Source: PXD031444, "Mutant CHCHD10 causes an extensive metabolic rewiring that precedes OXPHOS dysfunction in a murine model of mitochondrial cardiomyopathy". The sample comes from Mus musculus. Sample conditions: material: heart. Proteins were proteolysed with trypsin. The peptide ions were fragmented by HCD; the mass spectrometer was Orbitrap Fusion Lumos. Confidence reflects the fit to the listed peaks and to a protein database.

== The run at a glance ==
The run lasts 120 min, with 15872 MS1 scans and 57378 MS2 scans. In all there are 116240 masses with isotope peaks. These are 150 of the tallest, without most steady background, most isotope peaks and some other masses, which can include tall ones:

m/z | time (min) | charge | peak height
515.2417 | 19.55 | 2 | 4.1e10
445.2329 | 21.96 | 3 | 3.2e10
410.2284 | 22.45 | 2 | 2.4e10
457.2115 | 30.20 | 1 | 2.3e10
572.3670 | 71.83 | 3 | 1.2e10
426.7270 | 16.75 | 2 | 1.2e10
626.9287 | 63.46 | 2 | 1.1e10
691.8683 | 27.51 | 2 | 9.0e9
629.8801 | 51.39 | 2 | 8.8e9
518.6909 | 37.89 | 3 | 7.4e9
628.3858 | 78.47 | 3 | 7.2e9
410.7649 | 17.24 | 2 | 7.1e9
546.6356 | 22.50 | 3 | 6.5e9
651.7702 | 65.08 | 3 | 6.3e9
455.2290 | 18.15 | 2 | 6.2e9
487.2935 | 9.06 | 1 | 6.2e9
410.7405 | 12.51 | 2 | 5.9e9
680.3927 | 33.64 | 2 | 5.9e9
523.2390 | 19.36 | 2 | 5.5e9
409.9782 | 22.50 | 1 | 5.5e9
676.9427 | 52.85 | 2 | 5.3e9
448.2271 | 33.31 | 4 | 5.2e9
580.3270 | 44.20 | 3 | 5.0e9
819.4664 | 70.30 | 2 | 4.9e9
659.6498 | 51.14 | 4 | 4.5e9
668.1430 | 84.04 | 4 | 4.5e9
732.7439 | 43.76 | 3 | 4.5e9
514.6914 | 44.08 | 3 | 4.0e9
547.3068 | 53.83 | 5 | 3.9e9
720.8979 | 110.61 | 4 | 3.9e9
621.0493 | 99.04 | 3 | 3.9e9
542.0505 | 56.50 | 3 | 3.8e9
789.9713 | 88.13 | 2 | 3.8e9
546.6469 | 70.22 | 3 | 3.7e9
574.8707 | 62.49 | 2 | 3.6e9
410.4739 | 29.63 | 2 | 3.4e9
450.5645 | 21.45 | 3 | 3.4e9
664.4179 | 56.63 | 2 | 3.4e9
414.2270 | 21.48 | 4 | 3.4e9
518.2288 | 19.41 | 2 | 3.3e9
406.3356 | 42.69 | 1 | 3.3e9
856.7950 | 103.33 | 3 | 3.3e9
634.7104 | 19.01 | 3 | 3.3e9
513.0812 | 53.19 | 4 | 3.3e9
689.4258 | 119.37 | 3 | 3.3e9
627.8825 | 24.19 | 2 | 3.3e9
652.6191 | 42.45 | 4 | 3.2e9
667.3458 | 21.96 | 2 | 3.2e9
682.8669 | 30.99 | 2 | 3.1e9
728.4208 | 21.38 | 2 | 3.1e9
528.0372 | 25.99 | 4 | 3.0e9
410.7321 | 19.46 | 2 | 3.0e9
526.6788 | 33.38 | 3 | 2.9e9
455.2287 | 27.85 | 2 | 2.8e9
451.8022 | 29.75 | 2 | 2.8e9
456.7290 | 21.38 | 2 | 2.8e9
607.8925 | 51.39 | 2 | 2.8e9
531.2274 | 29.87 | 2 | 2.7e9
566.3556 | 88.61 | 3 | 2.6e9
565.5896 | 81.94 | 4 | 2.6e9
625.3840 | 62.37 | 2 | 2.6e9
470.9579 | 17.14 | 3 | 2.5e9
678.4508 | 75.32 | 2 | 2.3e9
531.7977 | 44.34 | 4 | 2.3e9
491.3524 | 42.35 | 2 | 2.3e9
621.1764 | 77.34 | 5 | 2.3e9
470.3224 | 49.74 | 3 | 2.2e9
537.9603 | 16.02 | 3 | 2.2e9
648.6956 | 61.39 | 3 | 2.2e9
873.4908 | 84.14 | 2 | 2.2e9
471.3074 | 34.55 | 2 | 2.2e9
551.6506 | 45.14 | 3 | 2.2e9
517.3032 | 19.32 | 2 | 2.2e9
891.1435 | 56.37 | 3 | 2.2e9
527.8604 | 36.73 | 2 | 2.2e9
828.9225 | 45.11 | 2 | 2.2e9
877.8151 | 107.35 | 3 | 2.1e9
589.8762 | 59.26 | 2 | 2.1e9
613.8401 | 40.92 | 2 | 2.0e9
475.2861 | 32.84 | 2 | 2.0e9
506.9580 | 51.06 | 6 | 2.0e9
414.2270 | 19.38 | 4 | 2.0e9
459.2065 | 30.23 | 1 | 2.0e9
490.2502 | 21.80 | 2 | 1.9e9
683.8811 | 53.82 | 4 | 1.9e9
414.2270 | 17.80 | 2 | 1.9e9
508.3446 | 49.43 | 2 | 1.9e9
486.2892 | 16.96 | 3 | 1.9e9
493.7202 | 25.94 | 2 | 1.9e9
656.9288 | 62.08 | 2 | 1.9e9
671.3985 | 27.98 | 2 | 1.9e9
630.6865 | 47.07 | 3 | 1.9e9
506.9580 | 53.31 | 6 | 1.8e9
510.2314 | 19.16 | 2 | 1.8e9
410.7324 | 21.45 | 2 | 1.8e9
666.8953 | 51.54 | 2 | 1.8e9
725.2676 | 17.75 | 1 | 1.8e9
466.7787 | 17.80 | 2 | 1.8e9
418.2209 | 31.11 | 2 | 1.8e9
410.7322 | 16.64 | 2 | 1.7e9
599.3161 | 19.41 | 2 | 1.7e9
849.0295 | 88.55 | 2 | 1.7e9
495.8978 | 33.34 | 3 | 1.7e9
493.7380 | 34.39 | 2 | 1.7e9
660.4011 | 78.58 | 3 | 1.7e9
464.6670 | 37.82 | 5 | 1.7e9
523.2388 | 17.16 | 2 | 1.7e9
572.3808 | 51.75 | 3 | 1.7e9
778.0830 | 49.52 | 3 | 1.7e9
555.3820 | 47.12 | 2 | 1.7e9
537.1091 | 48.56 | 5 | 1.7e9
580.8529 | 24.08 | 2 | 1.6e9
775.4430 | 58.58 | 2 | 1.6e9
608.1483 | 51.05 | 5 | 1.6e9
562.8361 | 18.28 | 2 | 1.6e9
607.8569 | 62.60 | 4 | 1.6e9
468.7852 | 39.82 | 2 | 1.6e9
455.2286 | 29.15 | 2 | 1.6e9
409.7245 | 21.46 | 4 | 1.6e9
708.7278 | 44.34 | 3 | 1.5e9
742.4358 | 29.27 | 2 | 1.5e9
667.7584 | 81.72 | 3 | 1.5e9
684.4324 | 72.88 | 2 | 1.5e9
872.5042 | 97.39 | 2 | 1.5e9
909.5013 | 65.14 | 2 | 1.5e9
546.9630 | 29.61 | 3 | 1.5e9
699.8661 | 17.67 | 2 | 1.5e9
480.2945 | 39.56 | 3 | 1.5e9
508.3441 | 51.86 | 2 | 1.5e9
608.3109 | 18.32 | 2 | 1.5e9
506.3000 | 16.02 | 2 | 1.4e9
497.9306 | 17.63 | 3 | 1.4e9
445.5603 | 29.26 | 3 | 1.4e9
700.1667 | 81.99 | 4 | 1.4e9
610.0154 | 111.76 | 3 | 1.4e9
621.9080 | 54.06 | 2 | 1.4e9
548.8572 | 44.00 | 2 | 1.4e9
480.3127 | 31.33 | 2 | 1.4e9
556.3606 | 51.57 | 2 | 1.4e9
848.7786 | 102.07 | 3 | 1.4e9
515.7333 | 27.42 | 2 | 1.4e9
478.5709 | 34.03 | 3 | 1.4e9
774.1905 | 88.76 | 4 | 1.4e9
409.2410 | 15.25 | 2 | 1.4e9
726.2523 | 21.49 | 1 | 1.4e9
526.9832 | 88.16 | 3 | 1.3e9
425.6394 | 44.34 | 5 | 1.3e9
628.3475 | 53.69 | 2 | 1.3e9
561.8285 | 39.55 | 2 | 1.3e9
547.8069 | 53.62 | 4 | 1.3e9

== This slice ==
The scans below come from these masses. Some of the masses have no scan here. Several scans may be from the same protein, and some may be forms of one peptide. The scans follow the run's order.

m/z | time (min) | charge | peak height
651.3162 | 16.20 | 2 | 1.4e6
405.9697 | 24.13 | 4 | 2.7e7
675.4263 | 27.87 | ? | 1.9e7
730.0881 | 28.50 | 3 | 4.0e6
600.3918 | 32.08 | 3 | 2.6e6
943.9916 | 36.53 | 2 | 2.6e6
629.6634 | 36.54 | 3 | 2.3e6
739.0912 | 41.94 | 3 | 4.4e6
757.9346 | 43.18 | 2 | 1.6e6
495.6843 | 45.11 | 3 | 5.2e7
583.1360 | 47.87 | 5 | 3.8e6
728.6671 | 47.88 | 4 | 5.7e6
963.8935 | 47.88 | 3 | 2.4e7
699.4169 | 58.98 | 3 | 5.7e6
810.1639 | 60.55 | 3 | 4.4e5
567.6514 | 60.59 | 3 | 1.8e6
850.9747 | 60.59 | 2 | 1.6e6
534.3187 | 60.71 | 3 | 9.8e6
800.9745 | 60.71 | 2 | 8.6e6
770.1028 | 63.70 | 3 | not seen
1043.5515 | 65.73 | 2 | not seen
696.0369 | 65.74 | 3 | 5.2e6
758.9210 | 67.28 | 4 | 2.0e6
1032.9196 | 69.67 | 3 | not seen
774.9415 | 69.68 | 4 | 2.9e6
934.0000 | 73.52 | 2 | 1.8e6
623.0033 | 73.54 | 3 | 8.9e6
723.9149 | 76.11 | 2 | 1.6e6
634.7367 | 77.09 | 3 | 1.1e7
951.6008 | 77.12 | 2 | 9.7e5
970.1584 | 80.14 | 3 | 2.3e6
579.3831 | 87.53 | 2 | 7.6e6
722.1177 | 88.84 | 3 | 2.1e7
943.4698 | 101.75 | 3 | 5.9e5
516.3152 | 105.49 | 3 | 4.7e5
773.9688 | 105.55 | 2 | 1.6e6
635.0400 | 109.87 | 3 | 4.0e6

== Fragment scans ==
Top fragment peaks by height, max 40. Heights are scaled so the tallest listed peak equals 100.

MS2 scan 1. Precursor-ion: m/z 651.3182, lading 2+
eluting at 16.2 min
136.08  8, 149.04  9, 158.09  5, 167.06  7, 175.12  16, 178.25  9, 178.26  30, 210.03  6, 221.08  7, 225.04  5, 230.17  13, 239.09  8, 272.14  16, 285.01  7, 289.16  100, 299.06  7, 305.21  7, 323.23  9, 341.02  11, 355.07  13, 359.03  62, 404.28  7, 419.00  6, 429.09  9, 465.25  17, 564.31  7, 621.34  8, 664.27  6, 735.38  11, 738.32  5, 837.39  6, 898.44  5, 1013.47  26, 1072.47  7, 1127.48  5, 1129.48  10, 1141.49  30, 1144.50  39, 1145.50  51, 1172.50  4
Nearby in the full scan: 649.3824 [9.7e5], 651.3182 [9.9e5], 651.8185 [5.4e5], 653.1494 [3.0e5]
Best candidate: [TMTpro]-C[Carbamidomethyl]VGNYDNR
Conf.: 99%
Next best: none
From: cAMP-dependent protein kinase type II-beta regulatory subunit (Prkar2b, P31324)
Assignments: 175.12 y1 +R | 289.16 y2 +N | 738.32 y6 | 837.39 y7 +V | 465.25 b1 +[TMTpro]-C[Carbamidomethyl] | 564.31 b2 +V | 621.34 b3 +G | 735.38 b4 +N | 898.44 b5 +Y | 1013.47 b6 +D | 158.09 y1-NH3 | 272.14 y2-NH3 | 664.27 y5-NH3 | 136.08 immonium Y | 305.21 tag ion

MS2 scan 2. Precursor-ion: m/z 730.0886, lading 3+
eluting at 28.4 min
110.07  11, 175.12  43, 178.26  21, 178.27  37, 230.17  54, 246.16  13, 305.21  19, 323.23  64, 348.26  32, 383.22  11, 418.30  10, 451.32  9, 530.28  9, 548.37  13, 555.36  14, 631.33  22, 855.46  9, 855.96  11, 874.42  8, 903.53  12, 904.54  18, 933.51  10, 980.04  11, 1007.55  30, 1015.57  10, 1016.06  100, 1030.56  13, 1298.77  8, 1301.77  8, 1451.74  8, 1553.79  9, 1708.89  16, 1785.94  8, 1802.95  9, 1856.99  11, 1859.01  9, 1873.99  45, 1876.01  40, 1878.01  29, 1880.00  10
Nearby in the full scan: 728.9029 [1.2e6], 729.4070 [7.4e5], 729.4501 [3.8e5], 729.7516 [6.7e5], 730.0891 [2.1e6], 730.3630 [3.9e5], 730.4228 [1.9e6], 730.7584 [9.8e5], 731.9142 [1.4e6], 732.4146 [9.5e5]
Best candidate: no peptide assigned

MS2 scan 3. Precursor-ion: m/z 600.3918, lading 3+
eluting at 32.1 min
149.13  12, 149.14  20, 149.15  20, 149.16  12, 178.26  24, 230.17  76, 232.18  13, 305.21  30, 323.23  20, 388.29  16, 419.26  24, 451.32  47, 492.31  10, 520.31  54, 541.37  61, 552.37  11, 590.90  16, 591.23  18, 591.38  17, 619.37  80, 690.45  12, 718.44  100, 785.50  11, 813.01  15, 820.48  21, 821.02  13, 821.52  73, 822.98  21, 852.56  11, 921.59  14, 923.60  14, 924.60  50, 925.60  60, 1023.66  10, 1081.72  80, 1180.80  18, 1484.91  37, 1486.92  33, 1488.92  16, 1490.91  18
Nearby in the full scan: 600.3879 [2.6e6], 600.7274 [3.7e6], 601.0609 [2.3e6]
Best candidate: [TMTpro]-NTVVPTK[TMTpro]K[TMTpro]
Conf.: 99%
Next best: none
From: Endoplasmic reticulum chaperone BiP (Hspa5, P20029)
Assignments: 451.32 y1 +K[TMTpro] | 1081.72 y4 +PTK[TMTpro] | 541.37 y4^2+ | 1180.80 y5 +V | 590.90 y5^2+ | 419.26 b1 +[TMTpro]-N | 520.31 b2 +T | 619.37 b3 +V | 718.44 b4 +V | 492.31 a2 | 591.38 a3 | 690.45 a4 | 305.21 tag ion

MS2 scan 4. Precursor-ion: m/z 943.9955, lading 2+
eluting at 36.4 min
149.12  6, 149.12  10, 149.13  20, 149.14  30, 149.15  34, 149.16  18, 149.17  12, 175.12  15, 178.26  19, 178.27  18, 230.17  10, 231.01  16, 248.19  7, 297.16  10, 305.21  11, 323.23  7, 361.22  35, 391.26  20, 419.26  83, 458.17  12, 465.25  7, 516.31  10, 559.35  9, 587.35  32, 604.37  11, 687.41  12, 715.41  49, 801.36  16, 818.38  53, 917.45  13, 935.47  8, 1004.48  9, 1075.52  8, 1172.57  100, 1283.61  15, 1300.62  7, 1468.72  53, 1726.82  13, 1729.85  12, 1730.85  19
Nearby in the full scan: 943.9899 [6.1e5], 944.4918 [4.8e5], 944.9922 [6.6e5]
Best candidate: [TMTpro]-NPAQPASVPGGMDVSR
Conf.: 99%
Next best: none
From: Glutamyl-tRNA(Gln) amidotransferase subunit A, mitochondrial (Qrsl1, Q9CZN8)
Assignments: 175.12 y1 +R | 361.22 y3 +VS | 818.38 y8 | 917.45 y9 +V | 1004.48 y10 +S | 1075.52 y11 +A | 1172.57 y12 +P | 1300.62 y13 +Q | 1468.72 y15 +PA | 419.26 b1 +[TMTpro]-N | 516.31 b2 +P | 587.35 b3 +A | 715.41 b4 +Q | 801.36 y8-NH3 | 1283.61 y13-NH3 | 391.26 a1 | 559.35 a3 | 687.41 a4 | 935.47 p-NH3^2+ | 297.16 int(PAQ) | 458.17 int(PGGMD) | 465.25 int(PAQPA) | 305.21 tag ion

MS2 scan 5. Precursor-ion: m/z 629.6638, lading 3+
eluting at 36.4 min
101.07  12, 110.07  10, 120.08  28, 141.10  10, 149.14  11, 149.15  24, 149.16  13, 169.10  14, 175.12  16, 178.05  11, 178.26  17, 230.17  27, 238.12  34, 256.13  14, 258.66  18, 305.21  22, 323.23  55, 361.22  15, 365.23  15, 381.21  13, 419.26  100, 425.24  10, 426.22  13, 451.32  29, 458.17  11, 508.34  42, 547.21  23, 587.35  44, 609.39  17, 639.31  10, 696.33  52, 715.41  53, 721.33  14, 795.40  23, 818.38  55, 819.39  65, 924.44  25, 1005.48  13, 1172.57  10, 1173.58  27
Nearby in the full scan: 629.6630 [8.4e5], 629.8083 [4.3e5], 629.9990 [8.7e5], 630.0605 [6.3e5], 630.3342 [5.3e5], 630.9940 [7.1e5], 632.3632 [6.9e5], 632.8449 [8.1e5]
Same neutral mass as scan 4, at another charge and at about the same time. Recurring here: that scan's b1, b3, b4, y1, y3, y8 and y12.
Best candidate: [TMTpro]-NPAQPASVPGGMDVSR
Conf.: 90%
Next best: none
From: Glutamyl-tRNA(Gln) amidotransferase subunit A, mitochondrial (Qrsl1, Q9CZN8)
Assignments: 175.12 y1 +R | 361.22 y3 +VS | 721.33 y7 | 818.38 y8 +P | 1172.57 y12 | 419.26 b1 +[TMTpro]-N | 587.35 b3 +PA | 715.41 b4 +Q | 238.12 int(PAS-H2O) | 256.13 int(PAS) | 458.17 int(PGGMD) | 101.07 immonium Q | 305.21 tag ion

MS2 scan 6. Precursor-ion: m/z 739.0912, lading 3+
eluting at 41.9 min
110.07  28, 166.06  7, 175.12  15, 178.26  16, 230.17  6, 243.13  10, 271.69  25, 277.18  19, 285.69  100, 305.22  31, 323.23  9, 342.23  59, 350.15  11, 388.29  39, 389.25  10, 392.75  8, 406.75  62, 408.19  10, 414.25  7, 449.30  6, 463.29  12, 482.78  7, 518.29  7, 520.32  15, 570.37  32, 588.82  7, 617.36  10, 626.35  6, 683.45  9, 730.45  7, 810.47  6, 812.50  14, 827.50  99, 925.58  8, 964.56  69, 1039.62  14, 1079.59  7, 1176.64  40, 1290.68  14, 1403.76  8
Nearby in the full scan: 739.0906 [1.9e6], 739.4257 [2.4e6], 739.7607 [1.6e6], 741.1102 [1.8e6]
Best candidate: [TMTpro]-KHLEINPDHPIVETLR
Conf.: 75%
Next best: K[TMTpro]HLEINPDHPIVETLR (confidence 25%)
Localization is not certain.
From: Heat shock protein HSP 90-beta (Hsp90ab1, P11499)
Assignments (first sequence): 175.12 y1 +R | 389.25 y3 +TL | 518.29 y4 +E | 617.36 y5 +V | 730.45 y6 +I | 827.50 y7 +P | 414.25 y7^2+ | 964.56 y8 +H | 482.78 y8^2+ | 1079.59 y9 +D | 1176.64 y10 +P | 588.82 y10^2+ | 1290.68 y11 +N | 1403.76 y12 +I | 570.37 b2 +[TMTpro]-KH | 285.69 b2^2+ | 683.45 b3 +L | 342.23 b3^2+ | 812.50 b4 +E | 406.75 b4^2+ | 925.58 b5 +I | 463.29 b5^2+ | 1039.62 b6 +N | 520.32 b6^2+ | 626.35 b8^2+ +PD | 810.47 y7-NH3 | 277.18 b2-NH3^2+ | 243.13 int(LE) | 350.15 int(PDH) | 110.07 immonium H | 305.22 tag ion

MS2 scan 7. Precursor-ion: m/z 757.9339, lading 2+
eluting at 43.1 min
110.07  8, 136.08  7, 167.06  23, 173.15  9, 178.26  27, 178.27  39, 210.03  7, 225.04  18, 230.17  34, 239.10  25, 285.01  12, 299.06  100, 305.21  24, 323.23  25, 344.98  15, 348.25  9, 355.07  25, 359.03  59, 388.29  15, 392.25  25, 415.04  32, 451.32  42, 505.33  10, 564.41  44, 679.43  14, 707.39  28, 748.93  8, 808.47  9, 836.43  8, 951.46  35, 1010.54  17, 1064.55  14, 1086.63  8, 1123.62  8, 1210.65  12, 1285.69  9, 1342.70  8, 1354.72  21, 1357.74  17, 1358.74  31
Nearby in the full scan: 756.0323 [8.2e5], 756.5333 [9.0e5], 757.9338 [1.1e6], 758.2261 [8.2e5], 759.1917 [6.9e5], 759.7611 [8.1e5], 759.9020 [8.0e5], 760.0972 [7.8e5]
Best candidate: [TMTpro]-SLSDEDLK[TMTpro]
Conf.: 99%
Next best: none
From: PH and SEC7 domain-containing protein 3 (Psd3, Q2PFD7)
Assignments: 451.32 y1 +K[TMTpro] | 564.41 y2 +L | 679.43 y3 +D | 808.47 y4 +E | 1010.54 y6 +SD | 1123.62 y7 +L | 392.25 b1 +[TMTpro]-S | 505.33 b2 +L | 707.39 b4 +SD | 836.43 b5 +E | 951.46 b6 +D | 1064.55 b7 +L | 748.93 p-H2O^2+ | 305.21 tag ion

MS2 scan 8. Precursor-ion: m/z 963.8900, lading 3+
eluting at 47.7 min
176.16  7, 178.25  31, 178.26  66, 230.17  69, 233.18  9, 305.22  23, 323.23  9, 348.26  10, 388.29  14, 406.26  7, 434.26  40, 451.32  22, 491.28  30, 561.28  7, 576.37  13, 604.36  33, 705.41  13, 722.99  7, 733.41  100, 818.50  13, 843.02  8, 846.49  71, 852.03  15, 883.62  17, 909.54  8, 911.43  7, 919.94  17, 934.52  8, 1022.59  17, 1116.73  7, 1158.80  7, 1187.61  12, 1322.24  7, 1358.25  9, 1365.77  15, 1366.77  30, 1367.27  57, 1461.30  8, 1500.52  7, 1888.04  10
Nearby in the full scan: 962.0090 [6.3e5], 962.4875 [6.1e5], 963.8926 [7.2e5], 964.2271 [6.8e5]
Best candidate: [TMTpro]-EGLELPEDEEEK[TMTpro]K[TMTpro]K[TMTpro]
Conf.: 99%
Next best: none
From: Heat shock protein HSP 90-beta (Hsp90ab1, P11499) (or a close relative)
Assignments: 451.32 y1 +K[TMTpro] | 883.62 y2 +K[TMTpro] | 722.99 y4^2+ +EK[TMTpro] | 852.03 y6^2+ +EE | 909.54 y7^2+ +D | 1022.59 y9^2+ +PE | 434.26 b1 +[TMTpro]-E | 491.28 b2 +G | 604.36 b3 +L | 733.41 b4 +E | 846.49 b5 +L | 1187.61 b8 +PED | 843.02 y6-H2O^2+ | 406.26 a1 | 576.37 a3 | 705.41 a4 | 818.50 a5 | 305.22 tag ion

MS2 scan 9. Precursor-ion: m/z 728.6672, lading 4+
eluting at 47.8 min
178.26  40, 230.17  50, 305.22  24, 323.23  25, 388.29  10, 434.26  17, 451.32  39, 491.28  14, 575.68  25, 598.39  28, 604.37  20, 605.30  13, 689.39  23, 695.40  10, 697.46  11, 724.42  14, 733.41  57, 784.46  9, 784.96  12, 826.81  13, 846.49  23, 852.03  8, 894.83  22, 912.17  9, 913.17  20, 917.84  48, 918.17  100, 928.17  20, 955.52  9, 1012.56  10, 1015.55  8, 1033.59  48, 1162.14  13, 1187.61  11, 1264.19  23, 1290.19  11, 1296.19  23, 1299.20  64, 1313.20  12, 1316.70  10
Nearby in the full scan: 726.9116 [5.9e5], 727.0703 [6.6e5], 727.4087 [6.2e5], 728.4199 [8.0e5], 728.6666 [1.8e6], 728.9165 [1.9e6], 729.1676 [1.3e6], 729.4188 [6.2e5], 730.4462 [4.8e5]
Compared with scan 8, this peptide measures about 21.99 Da heavier. The peaks in common include that scan's b1, b2, b3, b4, b5, y1 and y6^2+. Moved by the same mass, divided by the ion's charge: scan 8's y9^2+ to 1033.59.
Best candidate: [TMTpro]-EGLELPEDEEEK[TMTpro]K[TMTpro]K[TMTpro] with a sodium ion in place of a proton (+21.982 Da); the site is not settled
Conf.: 90%
Next best: none
From: Heat shock protein HSP 90-beta (Hsp90ab1, P11499) (or a close relative)
Assignments: 451.32 y1 +K[TMTpro] | 852.03 y6^2+ | 1033.59 y9^2+ +PED[Cation:Na] | 689.39 y9^3+ | 826.81 y13^3+ | 434.26 b1 +[TMTpro]-E | 491.28 b2 +G | 604.37 b3 +L | 733.41 b4 +E | 846.49 b5 +L | 724.42 p-NH3^4+ | 305.22 tag ion

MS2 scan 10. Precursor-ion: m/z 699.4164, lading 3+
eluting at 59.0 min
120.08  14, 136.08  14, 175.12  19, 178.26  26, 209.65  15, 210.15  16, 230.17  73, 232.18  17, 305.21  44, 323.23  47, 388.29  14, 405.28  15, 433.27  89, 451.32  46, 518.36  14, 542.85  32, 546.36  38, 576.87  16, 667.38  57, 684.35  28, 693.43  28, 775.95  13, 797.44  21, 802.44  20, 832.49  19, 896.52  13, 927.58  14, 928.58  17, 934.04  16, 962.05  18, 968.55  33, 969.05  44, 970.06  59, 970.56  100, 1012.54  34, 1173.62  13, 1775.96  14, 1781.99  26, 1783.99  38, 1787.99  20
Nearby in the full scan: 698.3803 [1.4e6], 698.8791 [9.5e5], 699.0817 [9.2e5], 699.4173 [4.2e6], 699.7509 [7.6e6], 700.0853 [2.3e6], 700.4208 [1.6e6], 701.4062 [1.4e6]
Best candidate: [TMTpro]-QIFGFDSNK[TMTpro]K[TMTpro]
Conf.: 99%
Next best: none
From: Dysferlin (Dysf, Q9ESD7)
Assignments: 451.32 y1 +K[TMTpro] | 542.85 y4^2+ +SNK[TMTpro] | 775.95 y8^2+ | 832.49 y9^2+ +I | 433.27 b1 +[TMTpro]-Q | 546.36 b2 +I | 693.43 b3 +F | 1012.54 b6 +GFD | 405.28 a1 | 518.36 a2 | 120.08 immonium F | 305.21 tag ion

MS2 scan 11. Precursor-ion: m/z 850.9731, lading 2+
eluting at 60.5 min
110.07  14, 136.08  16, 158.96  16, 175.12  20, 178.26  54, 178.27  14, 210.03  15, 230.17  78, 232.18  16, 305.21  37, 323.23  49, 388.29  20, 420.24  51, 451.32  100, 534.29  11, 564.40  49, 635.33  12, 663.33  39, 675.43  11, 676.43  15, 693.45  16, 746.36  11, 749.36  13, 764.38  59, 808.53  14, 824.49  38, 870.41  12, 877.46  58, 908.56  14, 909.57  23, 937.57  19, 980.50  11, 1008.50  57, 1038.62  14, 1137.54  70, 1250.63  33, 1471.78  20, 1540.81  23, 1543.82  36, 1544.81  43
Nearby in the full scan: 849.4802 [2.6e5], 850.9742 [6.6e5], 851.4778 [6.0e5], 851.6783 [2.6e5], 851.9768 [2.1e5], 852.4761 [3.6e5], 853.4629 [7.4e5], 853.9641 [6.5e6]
Best candidate: [TMTpro]-DNETLMELK[TMTpro]
Conf.: 99%
Next best: none
From: Tropomodulin-3 (Tmod3, Q9JHJ0)
Assignments: 451.32 y1 +K[TMTpro] | 564.40 y2 +L | 693.45 y3 +E | 824.49 y4 +M | 937.57 y5 +L | 1038.62 y6 +T | 420.24 b1 +[TMTpro]-D | 534.29 b2 +N | 663.33 b3 +E | 764.38 b4 +T | 877.46 b5 +L | 1008.50 b6 +M | 1137.54 b7 +E | 1250.63 b8 +L | 675.43 y3-H2O | 746.36 b4-H2O | 635.33 a3 | 980.50 a6 | 305.21 tag ion

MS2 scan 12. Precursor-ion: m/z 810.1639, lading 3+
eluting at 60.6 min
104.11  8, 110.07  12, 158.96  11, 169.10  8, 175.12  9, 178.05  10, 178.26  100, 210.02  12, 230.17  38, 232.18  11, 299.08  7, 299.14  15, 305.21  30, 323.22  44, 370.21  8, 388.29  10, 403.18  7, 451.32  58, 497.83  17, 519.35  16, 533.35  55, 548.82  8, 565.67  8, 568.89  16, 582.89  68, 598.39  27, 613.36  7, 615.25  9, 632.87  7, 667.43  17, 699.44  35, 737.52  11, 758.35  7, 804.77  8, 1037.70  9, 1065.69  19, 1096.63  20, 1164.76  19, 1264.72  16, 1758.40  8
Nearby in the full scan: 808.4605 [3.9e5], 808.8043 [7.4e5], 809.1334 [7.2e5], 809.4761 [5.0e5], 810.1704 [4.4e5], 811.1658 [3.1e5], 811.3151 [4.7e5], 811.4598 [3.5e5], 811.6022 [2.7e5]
Best candidate: [TMTpro]-K[TMTpro]LGSAVPAPSNVTFK[TMTpro]
Conf.: 99%
Next best: none
From: Proline rich basic protein 1 (Prob1, A0A087WR45)
Assignments: 451.32 y1 +K[TMTpro] | 598.39 y2 +F | 699.44 y3 +T | 1096.63 y7 | 548.82 y7^2+ | 1264.72 y9 +PA | 632.87 y9^2+ | 737.52 b1 +[TMTpro]-K[TMTpro] | 497.83 b4^2+ +LGS | 1065.69 b5 +A | 533.35 b5^2+ | 1164.76 b6 +V | 582.89 b6^2+ | 1037.70 a5 | 169.10 int(PA) | 299.14 int(PSN) | 305.21 tag ion

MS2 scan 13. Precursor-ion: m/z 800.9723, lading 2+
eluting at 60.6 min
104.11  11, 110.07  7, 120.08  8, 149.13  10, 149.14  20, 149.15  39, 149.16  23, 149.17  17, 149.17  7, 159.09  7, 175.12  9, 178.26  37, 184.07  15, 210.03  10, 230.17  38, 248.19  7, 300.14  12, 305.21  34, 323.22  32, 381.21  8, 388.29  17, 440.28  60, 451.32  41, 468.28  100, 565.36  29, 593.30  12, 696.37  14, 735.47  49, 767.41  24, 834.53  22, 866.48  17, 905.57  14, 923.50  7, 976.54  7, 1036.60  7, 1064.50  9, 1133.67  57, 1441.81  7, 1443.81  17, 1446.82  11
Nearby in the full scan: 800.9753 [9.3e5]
Best candidate: [TMTpro]-YPMAVGLNK[TMTpro]
Conf.: 99%
Next best: none
From: Large ribosomal subunit protein eL36 (Rpl36, P47964)
Assignments: 451.32 y1 +K[TMTpro] | 565.36 y2 +N | 735.47 y4 +GL | 834.53 y5 +V | 905.57 y6 +A | 1133.67 y8 +PM | 468.28 b1 +[TMTpro]-Y | 696.37 b3 +PM | 767.41 b4 +A | 866.48 b5 +V | 923.50 b6 +G | 440.28 a1 | 300.14 int(PMA) | 305.21 tag ion

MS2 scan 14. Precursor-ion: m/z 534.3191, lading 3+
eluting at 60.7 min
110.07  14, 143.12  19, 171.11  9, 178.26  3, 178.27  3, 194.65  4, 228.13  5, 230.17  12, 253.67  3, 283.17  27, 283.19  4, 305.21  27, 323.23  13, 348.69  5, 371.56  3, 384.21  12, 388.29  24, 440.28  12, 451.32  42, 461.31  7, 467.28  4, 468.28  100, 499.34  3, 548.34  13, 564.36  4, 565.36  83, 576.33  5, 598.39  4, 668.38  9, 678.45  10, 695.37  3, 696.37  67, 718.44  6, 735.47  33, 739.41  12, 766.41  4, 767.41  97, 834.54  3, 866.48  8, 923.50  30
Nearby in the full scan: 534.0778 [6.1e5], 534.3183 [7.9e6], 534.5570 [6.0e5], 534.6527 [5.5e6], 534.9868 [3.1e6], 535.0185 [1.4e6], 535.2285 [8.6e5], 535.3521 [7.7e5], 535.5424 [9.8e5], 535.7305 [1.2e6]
The same neutral mass as scan 13, in a different charge state and at about the same time. The peaks in common include that scan's b3, b4, b5, b6, y1, y2, y4 and y5.
Best candidate: [TMTpro]-YPMAVGLNK[TMTpro]
Conf.: 99%
Next best: none
From: Large ribosomal subunit protein eL36 (Rpl36, P47964)
Assignments: 451.32 y1 +K[TMTpro] | 565.36 y2 +N | 283.19 y2^2+ | 678.45 y3 +L | 735.47 y4 +G | 834.54 y5 +V | 468.28 b1 +[TMTpro]-Y | 696.37 b3 +PM | 767.41 b4 +A | 866.48 b5 +V | 923.50 b6 +G | 548.34 y2-NH3 | 718.44 y4-NH3 | 440.28 a1 | 668.38 a3 | 739.41 a4 | 143.12 int(AV-CO) | 171.11 int(AV) | 228.13 int(LN) | 305.21 tag ion

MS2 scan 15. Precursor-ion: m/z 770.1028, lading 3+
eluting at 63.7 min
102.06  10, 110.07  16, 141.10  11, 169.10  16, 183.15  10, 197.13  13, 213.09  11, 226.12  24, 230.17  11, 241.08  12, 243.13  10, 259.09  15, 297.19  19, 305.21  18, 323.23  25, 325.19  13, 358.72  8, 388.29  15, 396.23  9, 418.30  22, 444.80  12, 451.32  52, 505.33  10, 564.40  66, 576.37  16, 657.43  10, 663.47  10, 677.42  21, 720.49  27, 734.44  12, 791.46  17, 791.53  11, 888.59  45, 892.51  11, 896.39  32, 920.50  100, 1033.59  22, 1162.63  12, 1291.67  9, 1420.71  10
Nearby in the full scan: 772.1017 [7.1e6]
Best candidate: [TMTpro]-ISATGGEIEEEPAGVLK[TMTpro]
Conf.: 99%
Next best: none
From: Dysferlin (Dysf, Q9ESD7)
Assignments: 451.32 y1 +K[TMTpro] | 564.40 y2 +L | 663.47 y3 +V | 720.49 y4 +G | 791.53 y5 +A | 888.59 y6 +P | 444.80 y6^2+ | 418.30 b1 +[TMTpro]-I | 505.33 b2 +S | 576.37 b3 +A | 677.42 b4 +T | 734.44 b5 +G | 791.46 b6 +G | 920.50 b7 +E | 1033.59 b8 +I | 1162.63 b9 +E | 1291.67 b10 +E | 1420.71 b11 +E | 892.51 a7 | 141.10 int(PA-CO) | 169.10 int(PA) | 226.12 int(PAG) | 241.08 int(EE-H2O) | 243.13 int(EI) | 259.09 int(EE) | 325.19 int(PAGV) | 102.06 immonium E | 305.21 tag ion

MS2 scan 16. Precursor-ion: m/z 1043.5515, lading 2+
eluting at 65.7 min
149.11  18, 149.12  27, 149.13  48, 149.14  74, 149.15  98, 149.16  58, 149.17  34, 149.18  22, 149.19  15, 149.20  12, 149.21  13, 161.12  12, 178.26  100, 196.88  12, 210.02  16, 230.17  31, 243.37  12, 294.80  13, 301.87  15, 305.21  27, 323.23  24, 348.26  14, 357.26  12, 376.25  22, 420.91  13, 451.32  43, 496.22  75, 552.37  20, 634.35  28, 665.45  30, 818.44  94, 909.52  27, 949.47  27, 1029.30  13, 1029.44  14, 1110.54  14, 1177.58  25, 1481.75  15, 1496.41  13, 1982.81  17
Best candidate: [TMTpro]-ANGSWELDEDLTK[TMTpro]
Conf.: 99%
Next best: none
From: von Willebrand factor A domain-containing protein 5A (Vwa5a, Q99KC8)
Assignments: 451.32 y1 +K[TMTpro] | 552.37 y2 +T | 665.45 y3 +L | 909.52 y5 +ED | 376.25 b1 +[TMTpro]-A | 634.35 b4 +NGS | 949.47 b6 +WE | 1177.58 b8 +LD | 348.26 a1 | 305.21 tag ion

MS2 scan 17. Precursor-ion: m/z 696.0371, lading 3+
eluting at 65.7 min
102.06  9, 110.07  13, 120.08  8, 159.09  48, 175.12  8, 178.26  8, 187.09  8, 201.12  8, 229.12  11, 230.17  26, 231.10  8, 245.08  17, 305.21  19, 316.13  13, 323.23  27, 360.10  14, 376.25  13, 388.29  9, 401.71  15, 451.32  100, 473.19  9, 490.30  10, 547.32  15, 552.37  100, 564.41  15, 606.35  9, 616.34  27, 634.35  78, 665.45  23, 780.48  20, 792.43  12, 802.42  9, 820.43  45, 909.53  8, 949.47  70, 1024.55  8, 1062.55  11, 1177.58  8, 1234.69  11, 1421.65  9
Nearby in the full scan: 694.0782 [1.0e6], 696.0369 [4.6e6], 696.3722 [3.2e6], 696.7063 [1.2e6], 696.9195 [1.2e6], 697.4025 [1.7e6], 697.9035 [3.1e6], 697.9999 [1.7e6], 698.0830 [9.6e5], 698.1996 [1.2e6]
Same neutral mass as scan 16, at another charge and at about the same time. Shared peaks include that scan's b1, b4, b6, b8, y1, y2, y3 and y5.
Best candidate: [TMTpro]-ANGSWELDEDLTK[TMTpro]
Conf.: 99%
Next best: none
From: von Willebrand factor A domain-containing protein 5A (Vwa5a, Q99KC8)
Assignments: 451.32 y1 +K[TMTpro] | 552.37 y2 +T | 665.45 y3 +L | 780.48 y4 +D | 909.53 y5 +E | 1024.55 y6 +D | 376.25 b1 +[TMTpro]-A | 490.30 b2 +N | 547.32 b3 +G | 634.35 b4 +S | 820.43 b5 +W | 949.47 b6 +E | 1062.55 b7 +L | 1177.58 b8 +D | 1421.65 b10 +ED | 616.34 b4-H2O | 802.42 b5-H2O | 606.35 a4 | 792.43 a5 | 201.12 int(LD-CO) | 229.12 int(LD) | 245.08 int(DE) | 316.13 int(WE) | 360.10 int(DED) | 473.19 int(LDED) | 102.06 immonium E | 159.09 immonium W | 305.21 tag ion

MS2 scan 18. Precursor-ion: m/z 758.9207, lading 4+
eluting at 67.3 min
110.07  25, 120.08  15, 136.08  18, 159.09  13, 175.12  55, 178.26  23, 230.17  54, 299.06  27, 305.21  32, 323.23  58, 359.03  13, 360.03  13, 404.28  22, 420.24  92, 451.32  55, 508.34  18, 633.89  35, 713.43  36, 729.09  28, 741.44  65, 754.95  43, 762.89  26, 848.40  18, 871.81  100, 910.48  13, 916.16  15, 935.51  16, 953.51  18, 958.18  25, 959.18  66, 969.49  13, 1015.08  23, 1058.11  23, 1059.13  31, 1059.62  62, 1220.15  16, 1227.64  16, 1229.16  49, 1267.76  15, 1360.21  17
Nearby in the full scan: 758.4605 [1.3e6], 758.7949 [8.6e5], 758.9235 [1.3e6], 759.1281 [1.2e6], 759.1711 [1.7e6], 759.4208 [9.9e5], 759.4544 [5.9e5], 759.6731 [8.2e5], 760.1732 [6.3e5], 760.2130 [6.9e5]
Best candidate: [TMTpro]-DPSEDK[TMTpro]EDIEGNLLRPTGVALR
Conf.: 90%
Next best: none
From: Dysferlin (Dysf, Q9ESD7)
Assignments: 175.12 y1 +R | 713.43 y7 | 633.89 y12^2+ | 754.95 y14^2+ +IE | 729.09 y17^3+ +K[TMTpro]ED | 871.81 y21^3+ | 420.24 b1 +[TMTpro]-D | 848.40 b5 | 762.89 b8^2+ +K[TMTpro]ED | 969.49 b12^2+ | 305.21 tag ion

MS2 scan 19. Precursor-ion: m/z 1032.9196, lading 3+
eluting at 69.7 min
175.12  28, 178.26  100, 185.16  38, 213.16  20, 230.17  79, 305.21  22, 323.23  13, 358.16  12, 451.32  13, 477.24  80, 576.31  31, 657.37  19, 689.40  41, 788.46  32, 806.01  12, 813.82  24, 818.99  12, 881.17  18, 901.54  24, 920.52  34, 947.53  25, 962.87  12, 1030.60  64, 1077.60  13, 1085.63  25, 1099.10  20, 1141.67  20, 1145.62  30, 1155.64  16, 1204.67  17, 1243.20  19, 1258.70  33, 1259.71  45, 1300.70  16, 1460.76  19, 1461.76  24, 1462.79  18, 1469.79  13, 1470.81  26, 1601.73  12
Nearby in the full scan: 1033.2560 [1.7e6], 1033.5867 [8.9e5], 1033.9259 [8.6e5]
Best candidate: VLEDSDLK[TMTpro]K[TMTpro]SDIDEIVLVGGSTR
Conf.: 99%
Next best: none
From: Endoplasmic reticulum chaperone BiP (Hspa5, P20029)
Assignments: 175.12 y1 +R | 477.24 y5 | 576.31 y6 +V | 689.40 y7 +L | 788.46 y8 +V | 901.54 y9 +I | 1030.60 y10 +E | 1145.62 y11 +D | 1258.70 y12 +I | 1460.76 y14 +SD | 213.16 b2 +VL | 1204.67 b8 | 818.99 b9^2+ +K[TMTpro] | 185.16 a2 | 358.16 int(LED) | 305.21 tag ion | 1259.71 y12 iso1 | 1461.76 y14 iso1

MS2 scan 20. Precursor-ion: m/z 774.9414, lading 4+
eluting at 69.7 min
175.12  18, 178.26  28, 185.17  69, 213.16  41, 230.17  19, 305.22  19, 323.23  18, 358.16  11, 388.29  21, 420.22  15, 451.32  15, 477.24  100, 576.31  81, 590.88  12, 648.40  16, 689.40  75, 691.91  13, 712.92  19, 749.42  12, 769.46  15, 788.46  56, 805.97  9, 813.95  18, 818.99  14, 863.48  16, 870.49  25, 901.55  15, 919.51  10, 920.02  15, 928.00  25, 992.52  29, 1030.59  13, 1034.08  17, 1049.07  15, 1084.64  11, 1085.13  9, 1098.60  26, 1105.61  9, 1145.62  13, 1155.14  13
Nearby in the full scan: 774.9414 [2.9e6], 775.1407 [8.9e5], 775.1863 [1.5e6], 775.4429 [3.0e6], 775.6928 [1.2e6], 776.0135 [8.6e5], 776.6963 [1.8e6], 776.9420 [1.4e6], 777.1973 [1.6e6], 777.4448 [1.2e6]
Same neutral mass as scan 19, in a different charge state and at about the same time. The peaks in common include that scan's y1, y5, y6, y7, y8, y9, y10 and y11.
Best candidate: VLEDSDLK[TMTpro]K[TMTpro]SDIDEIVLVGGSTR
Conf.: 99%
Next best: none
From: Endoplasmic reticulum chaperone BiP (Hspa5, P20029)
Assignments: 175.12 y1 +R | 420.22 y4 +GST | 477.24 y5 +G | 576.31 y6 +V | 689.40 y7 +L | 788.46 y8 +V | 901.55 y9 +I | 1030.59 y10 +E | 1145.62 y11 +D | 213.16 b2 +VL | 818.99 b9^2+ | 920.02 b11^2+ +SD | 1034.08 b13^2+ +ID | 1098.60 b14^2+ +E | 1155.14 b15^2+ +I | 185.17 a2 | 358.16 int(LED) | 305.22 tag ion

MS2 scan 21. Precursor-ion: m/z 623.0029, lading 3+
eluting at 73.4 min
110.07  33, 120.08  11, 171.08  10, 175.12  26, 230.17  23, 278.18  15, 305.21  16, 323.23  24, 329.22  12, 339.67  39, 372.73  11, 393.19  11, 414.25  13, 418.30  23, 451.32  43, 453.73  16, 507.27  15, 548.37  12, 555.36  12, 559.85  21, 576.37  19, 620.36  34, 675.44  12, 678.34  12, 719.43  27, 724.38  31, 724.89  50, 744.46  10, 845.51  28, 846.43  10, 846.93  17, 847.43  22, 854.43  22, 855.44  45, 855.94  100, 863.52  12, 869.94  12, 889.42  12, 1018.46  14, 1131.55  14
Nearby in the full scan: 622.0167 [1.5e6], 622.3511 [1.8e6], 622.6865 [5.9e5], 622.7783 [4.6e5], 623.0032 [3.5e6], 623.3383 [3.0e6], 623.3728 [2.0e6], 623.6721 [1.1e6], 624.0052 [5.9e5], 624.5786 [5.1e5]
Best candidate: [TMTpro]-DSIVLELDREMSR
Conf.: 99%
Next best: none
From: Coatomer subunit epsilon (Cope, O89079)
Assignments: 175.12 y1 +R | 393.19 y3 +MS | 678.34 y5 +RE | 339.67 y5^2+ | 453.73 y7^2+ +LD | 724.38 y12^2+ | 507.27 b2 +[TMTpro]-DS | 620.36 b3 +I | 719.43 b4 +V | 889.42 y7-NH3 | 1018.46 y8-NH3 | 1131.55 y9-NH3 | 305.21 tag ion | 724.89 y12^2+ iso1

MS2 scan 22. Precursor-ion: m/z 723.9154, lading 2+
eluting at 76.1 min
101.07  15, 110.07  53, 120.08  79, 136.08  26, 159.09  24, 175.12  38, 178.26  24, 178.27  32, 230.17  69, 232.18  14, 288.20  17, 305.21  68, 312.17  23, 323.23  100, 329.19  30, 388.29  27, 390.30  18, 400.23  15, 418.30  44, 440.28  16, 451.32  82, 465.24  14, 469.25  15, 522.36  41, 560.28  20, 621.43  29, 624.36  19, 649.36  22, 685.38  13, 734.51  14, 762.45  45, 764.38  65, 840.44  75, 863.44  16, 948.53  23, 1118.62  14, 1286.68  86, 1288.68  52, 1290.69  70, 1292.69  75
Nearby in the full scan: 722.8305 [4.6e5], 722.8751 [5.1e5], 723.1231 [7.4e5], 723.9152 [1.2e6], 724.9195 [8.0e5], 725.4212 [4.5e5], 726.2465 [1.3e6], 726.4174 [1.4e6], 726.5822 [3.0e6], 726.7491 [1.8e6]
Best candidate: [TMTpro]-GTWLWVAPGR
Conf.: 99%
Next best: none
From: Proline rich basic protein 1 (Prob1, A0A087WR45)
Assignments: 175.12 y1 +R | 329.19 y3 +PG | 400.23 y4 +A | 685.38 y6 +WV | 649.36 b3 +[TMTpro]-GTW | 762.45 b4 +L | 948.53 b5 +W | 1118.62 b7 +VA | 312.17 y3-NH3 | 159.09 immonium W | 305.21 tag ion

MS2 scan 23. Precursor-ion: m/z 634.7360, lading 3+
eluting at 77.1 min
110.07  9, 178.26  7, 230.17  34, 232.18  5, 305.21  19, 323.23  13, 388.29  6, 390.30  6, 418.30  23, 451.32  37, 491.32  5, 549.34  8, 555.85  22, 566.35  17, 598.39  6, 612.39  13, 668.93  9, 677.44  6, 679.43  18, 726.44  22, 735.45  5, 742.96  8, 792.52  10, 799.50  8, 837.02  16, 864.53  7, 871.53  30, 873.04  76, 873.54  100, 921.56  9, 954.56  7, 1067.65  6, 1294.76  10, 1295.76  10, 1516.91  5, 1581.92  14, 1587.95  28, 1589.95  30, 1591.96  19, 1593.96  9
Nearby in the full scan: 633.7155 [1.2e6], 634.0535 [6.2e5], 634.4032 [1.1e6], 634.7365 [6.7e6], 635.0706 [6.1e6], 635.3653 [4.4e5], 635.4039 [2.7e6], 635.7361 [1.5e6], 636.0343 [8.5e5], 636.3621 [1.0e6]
Best candidate: [TMTpro]-LMK[TMTpro]EILDK[TMTpro]
Conf.: 99%
Next best: none
From: Heat shock protein HSP 90-beta (Hsp90ab1, P11499)
Assignments: 451.32 y1 +K[TMTpro] | 566.35 y2 +D | 679.43 y3 +L | 792.52 y4 +I | 921.56 y5 +E | 677.44 y6^2+ +K[TMTpro] | 742.96 y7^2+ +M | 418.30 b1 +[TMTpro]-L | 549.34 b2 +M | 491.32 b3^2+ +K[TMTpro] | 555.85 b4^2+ +E | 612.39 b5^2+ +I | 668.93 b6^2+ +L | 726.44 b7^2+ +D | 390.30 a1 | 305.21 tag ion

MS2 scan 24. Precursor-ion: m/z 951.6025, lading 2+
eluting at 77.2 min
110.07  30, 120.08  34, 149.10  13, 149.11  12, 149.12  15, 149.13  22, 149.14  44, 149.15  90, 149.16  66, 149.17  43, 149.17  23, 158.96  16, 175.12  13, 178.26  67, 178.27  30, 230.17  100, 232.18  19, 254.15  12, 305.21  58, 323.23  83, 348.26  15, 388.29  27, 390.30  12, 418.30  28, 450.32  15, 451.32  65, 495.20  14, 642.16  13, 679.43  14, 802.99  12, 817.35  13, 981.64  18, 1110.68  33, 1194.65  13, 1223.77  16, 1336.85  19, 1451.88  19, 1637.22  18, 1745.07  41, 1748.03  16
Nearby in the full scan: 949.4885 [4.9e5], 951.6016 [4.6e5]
Same neutral mass as scan 23, in a different charge state and at about the same time. The peaks in common include that scan's b1, y1 and y3.
Best candidate: [TMTpro]-LMK[TMTpro]EILDK[TMTpro]
Conf.: 98%
Next best: none
From: Heat shock protein HSP 90-beta (Hsp90ab1, P11499)
Assignments: 451.32 y1 +K[TMTpro] | 679.43 y3 +LD | 418.30 b1 +[TMTpro]-L | 981.64 b3 +MK[TMTpro] | 1110.68 b4 +E | 1223.77 b5 +I | 1336.85 b6 +L | 1451.88 b7 +D | 390.30 a1 | 305.21 tag ion

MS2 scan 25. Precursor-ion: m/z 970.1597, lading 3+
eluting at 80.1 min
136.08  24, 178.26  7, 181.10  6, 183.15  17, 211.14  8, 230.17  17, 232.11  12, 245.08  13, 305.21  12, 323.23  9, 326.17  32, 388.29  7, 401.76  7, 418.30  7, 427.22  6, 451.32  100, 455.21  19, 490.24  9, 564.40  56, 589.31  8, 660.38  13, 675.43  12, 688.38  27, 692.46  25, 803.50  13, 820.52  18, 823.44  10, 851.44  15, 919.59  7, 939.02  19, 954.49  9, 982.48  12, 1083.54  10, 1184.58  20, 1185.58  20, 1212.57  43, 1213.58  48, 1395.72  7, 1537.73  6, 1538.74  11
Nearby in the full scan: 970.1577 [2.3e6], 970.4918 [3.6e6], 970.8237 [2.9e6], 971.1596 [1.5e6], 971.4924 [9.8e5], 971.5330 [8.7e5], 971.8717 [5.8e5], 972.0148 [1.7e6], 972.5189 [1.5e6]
Best candidate: RGFEVVYMTEPIDEYC[Carbamidomethyl]VQQLK[TMTpro]
Conf.: 99%
Next best: none
From: Heat shock protein HSP 90-beta (Hsp90ab1, P11499)
Assignments: 451.32 y1 +K[TMTpro] | 564.40 y2 +L | 692.46 y3 +Q | 820.52 y4 +Q | 919.59 y5 +V | 490.24 b4 | 589.31 b5 +V | 688.38 b6 +V | 851.44 b7 +Y | 982.48 b8 +M | 1083.54 b9 +T | 1212.57 b10 +E | 1537.73 b13 +PID | 675.43 y3-NH3 | 803.50 y4-NH3 | 660.38 a6 | 823.44 a7 | 954.49 a8 | 1184.58 a10 | 183.15 int(PI-CO) | 211.14 int(PI) | 245.08 int(DE) | 326.17 int(PID) | 455.21 int(EPID) | 136.08 immonium Y | 305.21 tag ion | 1185.58 a10 iso1 | 1213.58 b10 iso1 | 1538.74 b13 iso1

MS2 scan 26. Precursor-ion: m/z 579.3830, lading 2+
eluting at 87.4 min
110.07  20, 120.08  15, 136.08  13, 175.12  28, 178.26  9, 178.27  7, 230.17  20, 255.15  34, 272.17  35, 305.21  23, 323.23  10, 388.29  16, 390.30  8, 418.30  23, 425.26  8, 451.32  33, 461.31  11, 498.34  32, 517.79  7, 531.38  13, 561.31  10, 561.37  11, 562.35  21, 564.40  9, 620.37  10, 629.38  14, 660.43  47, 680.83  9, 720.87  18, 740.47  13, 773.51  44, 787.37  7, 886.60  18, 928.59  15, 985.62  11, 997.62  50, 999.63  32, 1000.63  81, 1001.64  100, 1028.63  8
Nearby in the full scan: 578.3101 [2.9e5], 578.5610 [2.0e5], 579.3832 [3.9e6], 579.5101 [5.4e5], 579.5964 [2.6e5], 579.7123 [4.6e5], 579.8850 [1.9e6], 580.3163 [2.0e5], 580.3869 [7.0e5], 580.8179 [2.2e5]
Best candidate: [TMTpro]-ILELIPR
Conf.: 95%
Next best: none
From: Target of Myb1 membrane trafficking protein (Tom1, O88746) (or a close relative)
Assignments: 175.12 y1 +R | 272.17 y2 +P | 498.34 y4 +LI | 740.47 y6 +LE | 418.30 b1 +[TMTpro]-I | 531.38 b2 +L | 660.43 b3 +E | 773.51 b4 +L | 886.60 b5 +I | 255.15 y2-NH3 | 390.30 a1 | 305.21 tag ion

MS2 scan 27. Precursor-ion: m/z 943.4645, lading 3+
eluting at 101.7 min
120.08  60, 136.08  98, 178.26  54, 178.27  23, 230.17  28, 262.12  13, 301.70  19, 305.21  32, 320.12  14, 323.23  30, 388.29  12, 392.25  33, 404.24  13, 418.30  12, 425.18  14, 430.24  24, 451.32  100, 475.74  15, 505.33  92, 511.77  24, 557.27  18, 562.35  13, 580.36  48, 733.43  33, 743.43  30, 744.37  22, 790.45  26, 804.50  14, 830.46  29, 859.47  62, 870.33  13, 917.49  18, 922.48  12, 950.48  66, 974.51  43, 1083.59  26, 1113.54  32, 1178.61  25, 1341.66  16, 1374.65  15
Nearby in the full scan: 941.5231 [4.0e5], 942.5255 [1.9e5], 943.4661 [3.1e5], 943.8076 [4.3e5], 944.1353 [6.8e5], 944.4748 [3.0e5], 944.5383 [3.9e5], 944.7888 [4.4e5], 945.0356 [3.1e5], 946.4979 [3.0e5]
Best candidate: [TMTpro]-SLPMGC[Carbamidomethyl]YFNIYGFGSSYEK[TMTpro]
Conf.: 90%
Next best: none
From: von Willebrand factor A domain-containing protein 5A (Vwa5a, Q99KC8)
Assignments: 451.32 y1 +K[TMTpro] | 580.36 y2 +E | 743.43 y3 +Y | 830.46 y4 +S | 917.49 y5 +S | 974.51 y6 +G | 1178.61 y8 +GF | 1341.66 y9 +Y | 392.25 b1 +[TMTpro]-S | 505.33 b2 +L | 733.43 b4 +PM | 790.45 b5 +G | 950.48 b6 +C[Carbamidomethyl] | 1113.54 b7 +Y | 1374.65 b9 +FN | 562.35 y2-H2O | 922.48 a6 | 262.12 int(FN) | 425.18 int(YFN) | 120.08 immonium F | 136.08 immonium Y | 305.21 tag ion

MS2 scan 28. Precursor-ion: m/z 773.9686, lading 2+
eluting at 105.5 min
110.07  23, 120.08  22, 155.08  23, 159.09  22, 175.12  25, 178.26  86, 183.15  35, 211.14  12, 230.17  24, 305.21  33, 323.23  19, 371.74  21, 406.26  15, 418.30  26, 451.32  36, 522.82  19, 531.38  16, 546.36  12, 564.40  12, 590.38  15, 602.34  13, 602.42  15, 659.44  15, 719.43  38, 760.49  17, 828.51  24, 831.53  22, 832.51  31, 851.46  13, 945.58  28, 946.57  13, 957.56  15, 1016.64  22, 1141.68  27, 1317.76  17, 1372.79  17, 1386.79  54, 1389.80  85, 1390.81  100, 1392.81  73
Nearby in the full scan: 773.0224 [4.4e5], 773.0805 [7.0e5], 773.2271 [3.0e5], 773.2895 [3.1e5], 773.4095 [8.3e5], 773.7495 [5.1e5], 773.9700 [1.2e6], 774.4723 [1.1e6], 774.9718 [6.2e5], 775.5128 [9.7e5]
Best candidate: [TMTpro]-TAIEILAWGLR
Conf.: 99%
Next best: none
From: Dysferlin (Dysf, Q9ESD7) (or a close relative)
Assignments: 175.12 y1 +R | 602.34 y5 | 828.51 y7 +IL | 957.56 y8 +E | 1141.68 y10 +AI | 406.26 b1 +[TMTpro]-T | 590.38 b3 +AI | 719.43 b4 +E | 832.51 b5 +I | 1016.64 b7 +LA | 159.09 immonium W | 305.21 tag ion

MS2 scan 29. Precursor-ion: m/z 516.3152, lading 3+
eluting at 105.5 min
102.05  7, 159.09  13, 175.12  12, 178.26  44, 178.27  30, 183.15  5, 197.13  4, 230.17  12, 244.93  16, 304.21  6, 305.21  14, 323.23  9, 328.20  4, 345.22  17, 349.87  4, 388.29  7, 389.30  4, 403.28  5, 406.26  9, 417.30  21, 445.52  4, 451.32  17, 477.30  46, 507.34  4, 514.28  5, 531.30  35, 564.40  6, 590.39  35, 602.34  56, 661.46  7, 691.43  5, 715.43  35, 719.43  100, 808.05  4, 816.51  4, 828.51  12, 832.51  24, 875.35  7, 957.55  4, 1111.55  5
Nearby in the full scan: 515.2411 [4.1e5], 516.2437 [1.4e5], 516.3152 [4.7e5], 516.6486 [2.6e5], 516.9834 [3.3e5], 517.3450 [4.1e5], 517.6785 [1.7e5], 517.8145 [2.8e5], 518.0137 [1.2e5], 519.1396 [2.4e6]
The same neutral mass as scan 28, at another charge and at about the same time. The peaks in common include that scan's b1, b3, b4, b5, y1, y5, y7 and y8.
Best candidate: [TMTpro]-TAIEILAWGLR
Conf.: 99%
Next best: none
From: Dysferlin (Dysf, Q9ESD7) (or a close relative)
Assignments: 175.12 y1 +R | 345.22 y3 +GL | 531.30 y4 +W | 602.34 y5 +A | 715.43 y6 +L | 828.51 y7 +I | 957.55 y8 +E | 406.26 b1 +[TMTpro]-T | 477.30 b2 +A | 590.39 b3 +I | 719.43 b4 +E | 832.51 b5 +I | 328.20 y3-NH3 | 514.28 y4-NH3 | 691.43 a4 | 102.05 immonium E | 159.09 immonium W | 305.21 tag ion

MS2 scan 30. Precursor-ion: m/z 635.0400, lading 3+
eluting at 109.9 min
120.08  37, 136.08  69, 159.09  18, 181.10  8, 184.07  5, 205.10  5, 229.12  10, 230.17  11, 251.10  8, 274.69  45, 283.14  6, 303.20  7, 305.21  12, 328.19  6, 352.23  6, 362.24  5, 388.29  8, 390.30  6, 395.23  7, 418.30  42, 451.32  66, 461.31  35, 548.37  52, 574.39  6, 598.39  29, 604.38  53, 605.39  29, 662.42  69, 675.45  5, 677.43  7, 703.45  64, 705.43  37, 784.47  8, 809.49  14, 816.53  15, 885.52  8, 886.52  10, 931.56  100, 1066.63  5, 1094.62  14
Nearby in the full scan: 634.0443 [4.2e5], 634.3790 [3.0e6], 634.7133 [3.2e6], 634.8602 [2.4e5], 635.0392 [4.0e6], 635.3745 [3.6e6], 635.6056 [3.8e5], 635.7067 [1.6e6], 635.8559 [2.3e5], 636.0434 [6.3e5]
Best candidate: [TMTpro]-IWVLDYFGGPK[TMTpro]
Conf.: 99%
Next best: none
From: Protein CREG1 (Creg1, O88668)
Assignments: 451.32 y1 +K[TMTpro] | 548.37 y2 +P | 274.69 y2^2+ | 605.39 y3 +G | 303.20 y3^2+ | 662.42 y4 +G | 809.49 y5 +F | 418.30 b1 +[TMTpro]-I | 604.38 b2 +W | 703.45 b3 +V | 816.53 b4 +L | 931.56 b5 +D | 1094.62 b6 +Y | 390.30 a1 | 675.45 a3 | 1066.63 a6 | 205.10 int(FG) | 229.12 int(LD) | 328.19 int(VLD) | 120.08 immonium F | 136.08 immonium Y | 159.09 immonium W | 305.21 tag ion

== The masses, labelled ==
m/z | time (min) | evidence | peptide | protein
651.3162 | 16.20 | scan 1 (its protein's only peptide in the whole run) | [TMTpro]-C[Carbamidomethyl]VGNYDNR | Prkar2b (rests on one peptide)
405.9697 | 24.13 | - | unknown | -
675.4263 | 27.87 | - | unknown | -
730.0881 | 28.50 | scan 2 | unknown | -
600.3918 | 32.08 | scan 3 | [TMTpro]-NTVVPTK[TMTpro]K[TMTpro] | Hspa5
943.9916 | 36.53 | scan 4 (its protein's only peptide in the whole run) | [TMTpro]-NPAQPASVPGGMDVSR | Qrsl1 (rests on one peptide)
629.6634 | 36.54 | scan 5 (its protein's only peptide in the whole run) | [TMTpro]-NPAQPASVPGGMDVSR | Qrsl1 (rests on one peptide)
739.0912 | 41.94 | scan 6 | [TMTpro]-KHLEINPDHPIVETLR (site uncertain) | Hsp90ab1
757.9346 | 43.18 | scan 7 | [TMTpro]-SLSDEDLK[TMTpro] | Psd3
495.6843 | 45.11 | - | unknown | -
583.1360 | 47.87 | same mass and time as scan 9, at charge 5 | [TMTpro]-EGLELPEDEEEK[TMTpro]K[TMTpro]K[TMTpro] plus a sodium ion in place of a proton (+21.982 Da), site not determined | Hsp90ab1 (or a close relative)
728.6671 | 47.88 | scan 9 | [TMTpro]-EGLELPEDEEEK[TMTpro]K[TMTpro]K[TMTpro] plus a sodium ion in place of a proton (+21.982 Da), site not determined | Hsp90ab1 (or a close relative)
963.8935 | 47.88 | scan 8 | [TMTpro]-EGLELPEDEEEK[TMTpro]K[TMTpro]K[TMTpro] | Hsp90ab1 (or a close relative)
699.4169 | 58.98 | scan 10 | [TMTpro]-QIFGFDSNK[TMTpro]K[TMTpro] | Dysf
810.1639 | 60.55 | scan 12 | [TMTpro]-K[TMTpro]LGSAVPAPSNVTFK[TMTpro] | Prob1
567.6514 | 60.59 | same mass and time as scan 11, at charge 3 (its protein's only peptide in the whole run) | [TMTpro]-DNETLMELK[TMTpro] | Tmod3 (rests on one peptide)
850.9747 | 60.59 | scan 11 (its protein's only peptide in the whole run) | [TMTpro]-DNETLMELK[TMTpro] | Tmod3 (rests on one peptide)
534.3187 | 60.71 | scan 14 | [TMTpro]-YPMAVGLNK[TMTpro] | Rpl36
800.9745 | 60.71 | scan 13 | [TMTpro]-YPMAVGLNK[TMTpro] | Rpl36
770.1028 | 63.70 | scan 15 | [TMTpro]-ISATGGEIEEEPAGVLK[TMTpro] | Dysf
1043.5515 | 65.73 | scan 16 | [TMTpro]-ANGSWELDEDLTK[TMTpro] | Vwa5a
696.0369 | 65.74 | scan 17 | [TMTpro]-ANGSWELDEDLTK[TMTpro] | Vwa5a
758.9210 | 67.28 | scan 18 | [TMTpro]-DPSEDK[TMTpro]EDIEGNLLRPTGVALR | Dysf
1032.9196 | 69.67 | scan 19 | VLEDSDLK[TMTpro]K[TMTpro]SDIDEIVLVGGSTR | Hspa5
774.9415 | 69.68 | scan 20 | VLEDSDLK[TMTpro]K[TMTpro]SDIDEIVLVGGSTR | Hspa5
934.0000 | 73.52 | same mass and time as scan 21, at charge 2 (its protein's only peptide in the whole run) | [TMTpro]-DSIVLELDREMSR | Cope (rests on one peptide)
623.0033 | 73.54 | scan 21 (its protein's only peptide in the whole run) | [TMTpro]-DSIVLELDREMSR | Cope (rests on one peptide)
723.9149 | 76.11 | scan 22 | [TMTpro]-GTWLWVAPGR | Prob1
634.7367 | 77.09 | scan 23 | [TMTpro]-LMK[TMTpro]EILDK[TMTpro] | Hsp90ab1
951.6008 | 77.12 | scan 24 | [TMTpro]-LMK[TMTpro]EILDK[TMTpro] | Hsp90ab1
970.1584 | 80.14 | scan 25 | RGFEVVYMTEPIDEYC[Carbamidomethyl]VQQLK[TMTpro] | Hsp90ab1
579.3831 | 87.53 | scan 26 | [TMTpro]-ILELIPR | Tom1 (or a close relative)
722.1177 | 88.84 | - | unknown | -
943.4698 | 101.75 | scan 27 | [TMTpro]-SLPMGC[Carbamidomethyl]YFNIYGFGSSYEK[TMTpro] | Vwa5a
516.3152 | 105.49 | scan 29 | [TMTpro]-TAIEILAWGLR | Dysf (or a close relative)
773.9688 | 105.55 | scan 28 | [TMTpro]-TAIEILAWGLR | Dysf (or a close relative)
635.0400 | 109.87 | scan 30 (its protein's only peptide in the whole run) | [TMTpro]-IWVLDYFGGPK[TMTpro] | Creg1 (rests on one peptide)

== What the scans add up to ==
- Scans 3, 19 and 20: 2 peptides of Endoplasmic reticulum chaperone BiP (Hspa5, P20029). These scans cover residues 346-368 and 441-448 of its 655 residues.
- Scans 6, 8, 9, 23, 24 and 25: 4 peptides of Heat shock protein HSP 90-beta (Hsp90ab1, P11499). These scans cover residues 506-526, 539-552, 566-573 and 624-639 of its 724 residues. 1 of the peptides could also come from a close relative.
- Scans 10, 15, 18, 28 and 29: 4 peptides of Dysferlin (Dysf, Q9ESD7). These scans cover residues 358-379, 406-415, 487-503 and 1342-1352 of its 2090 residues. 1 of the peptides could also come from a close relative.
- Scans 12 and 22: 2 peptides of Proline rich basic protein 1 (Prob1, A0A087WR45). These scans cover residues 53-62 and 256-270 of its 1010 residues.
- Scans 16, 17 and 27: 2 peptides of von Willebrand factor A domain-containing protein 5A (Vwa5a, Q99KC8). These scans cover residues 319-337 and 697-709 of its 793 residues.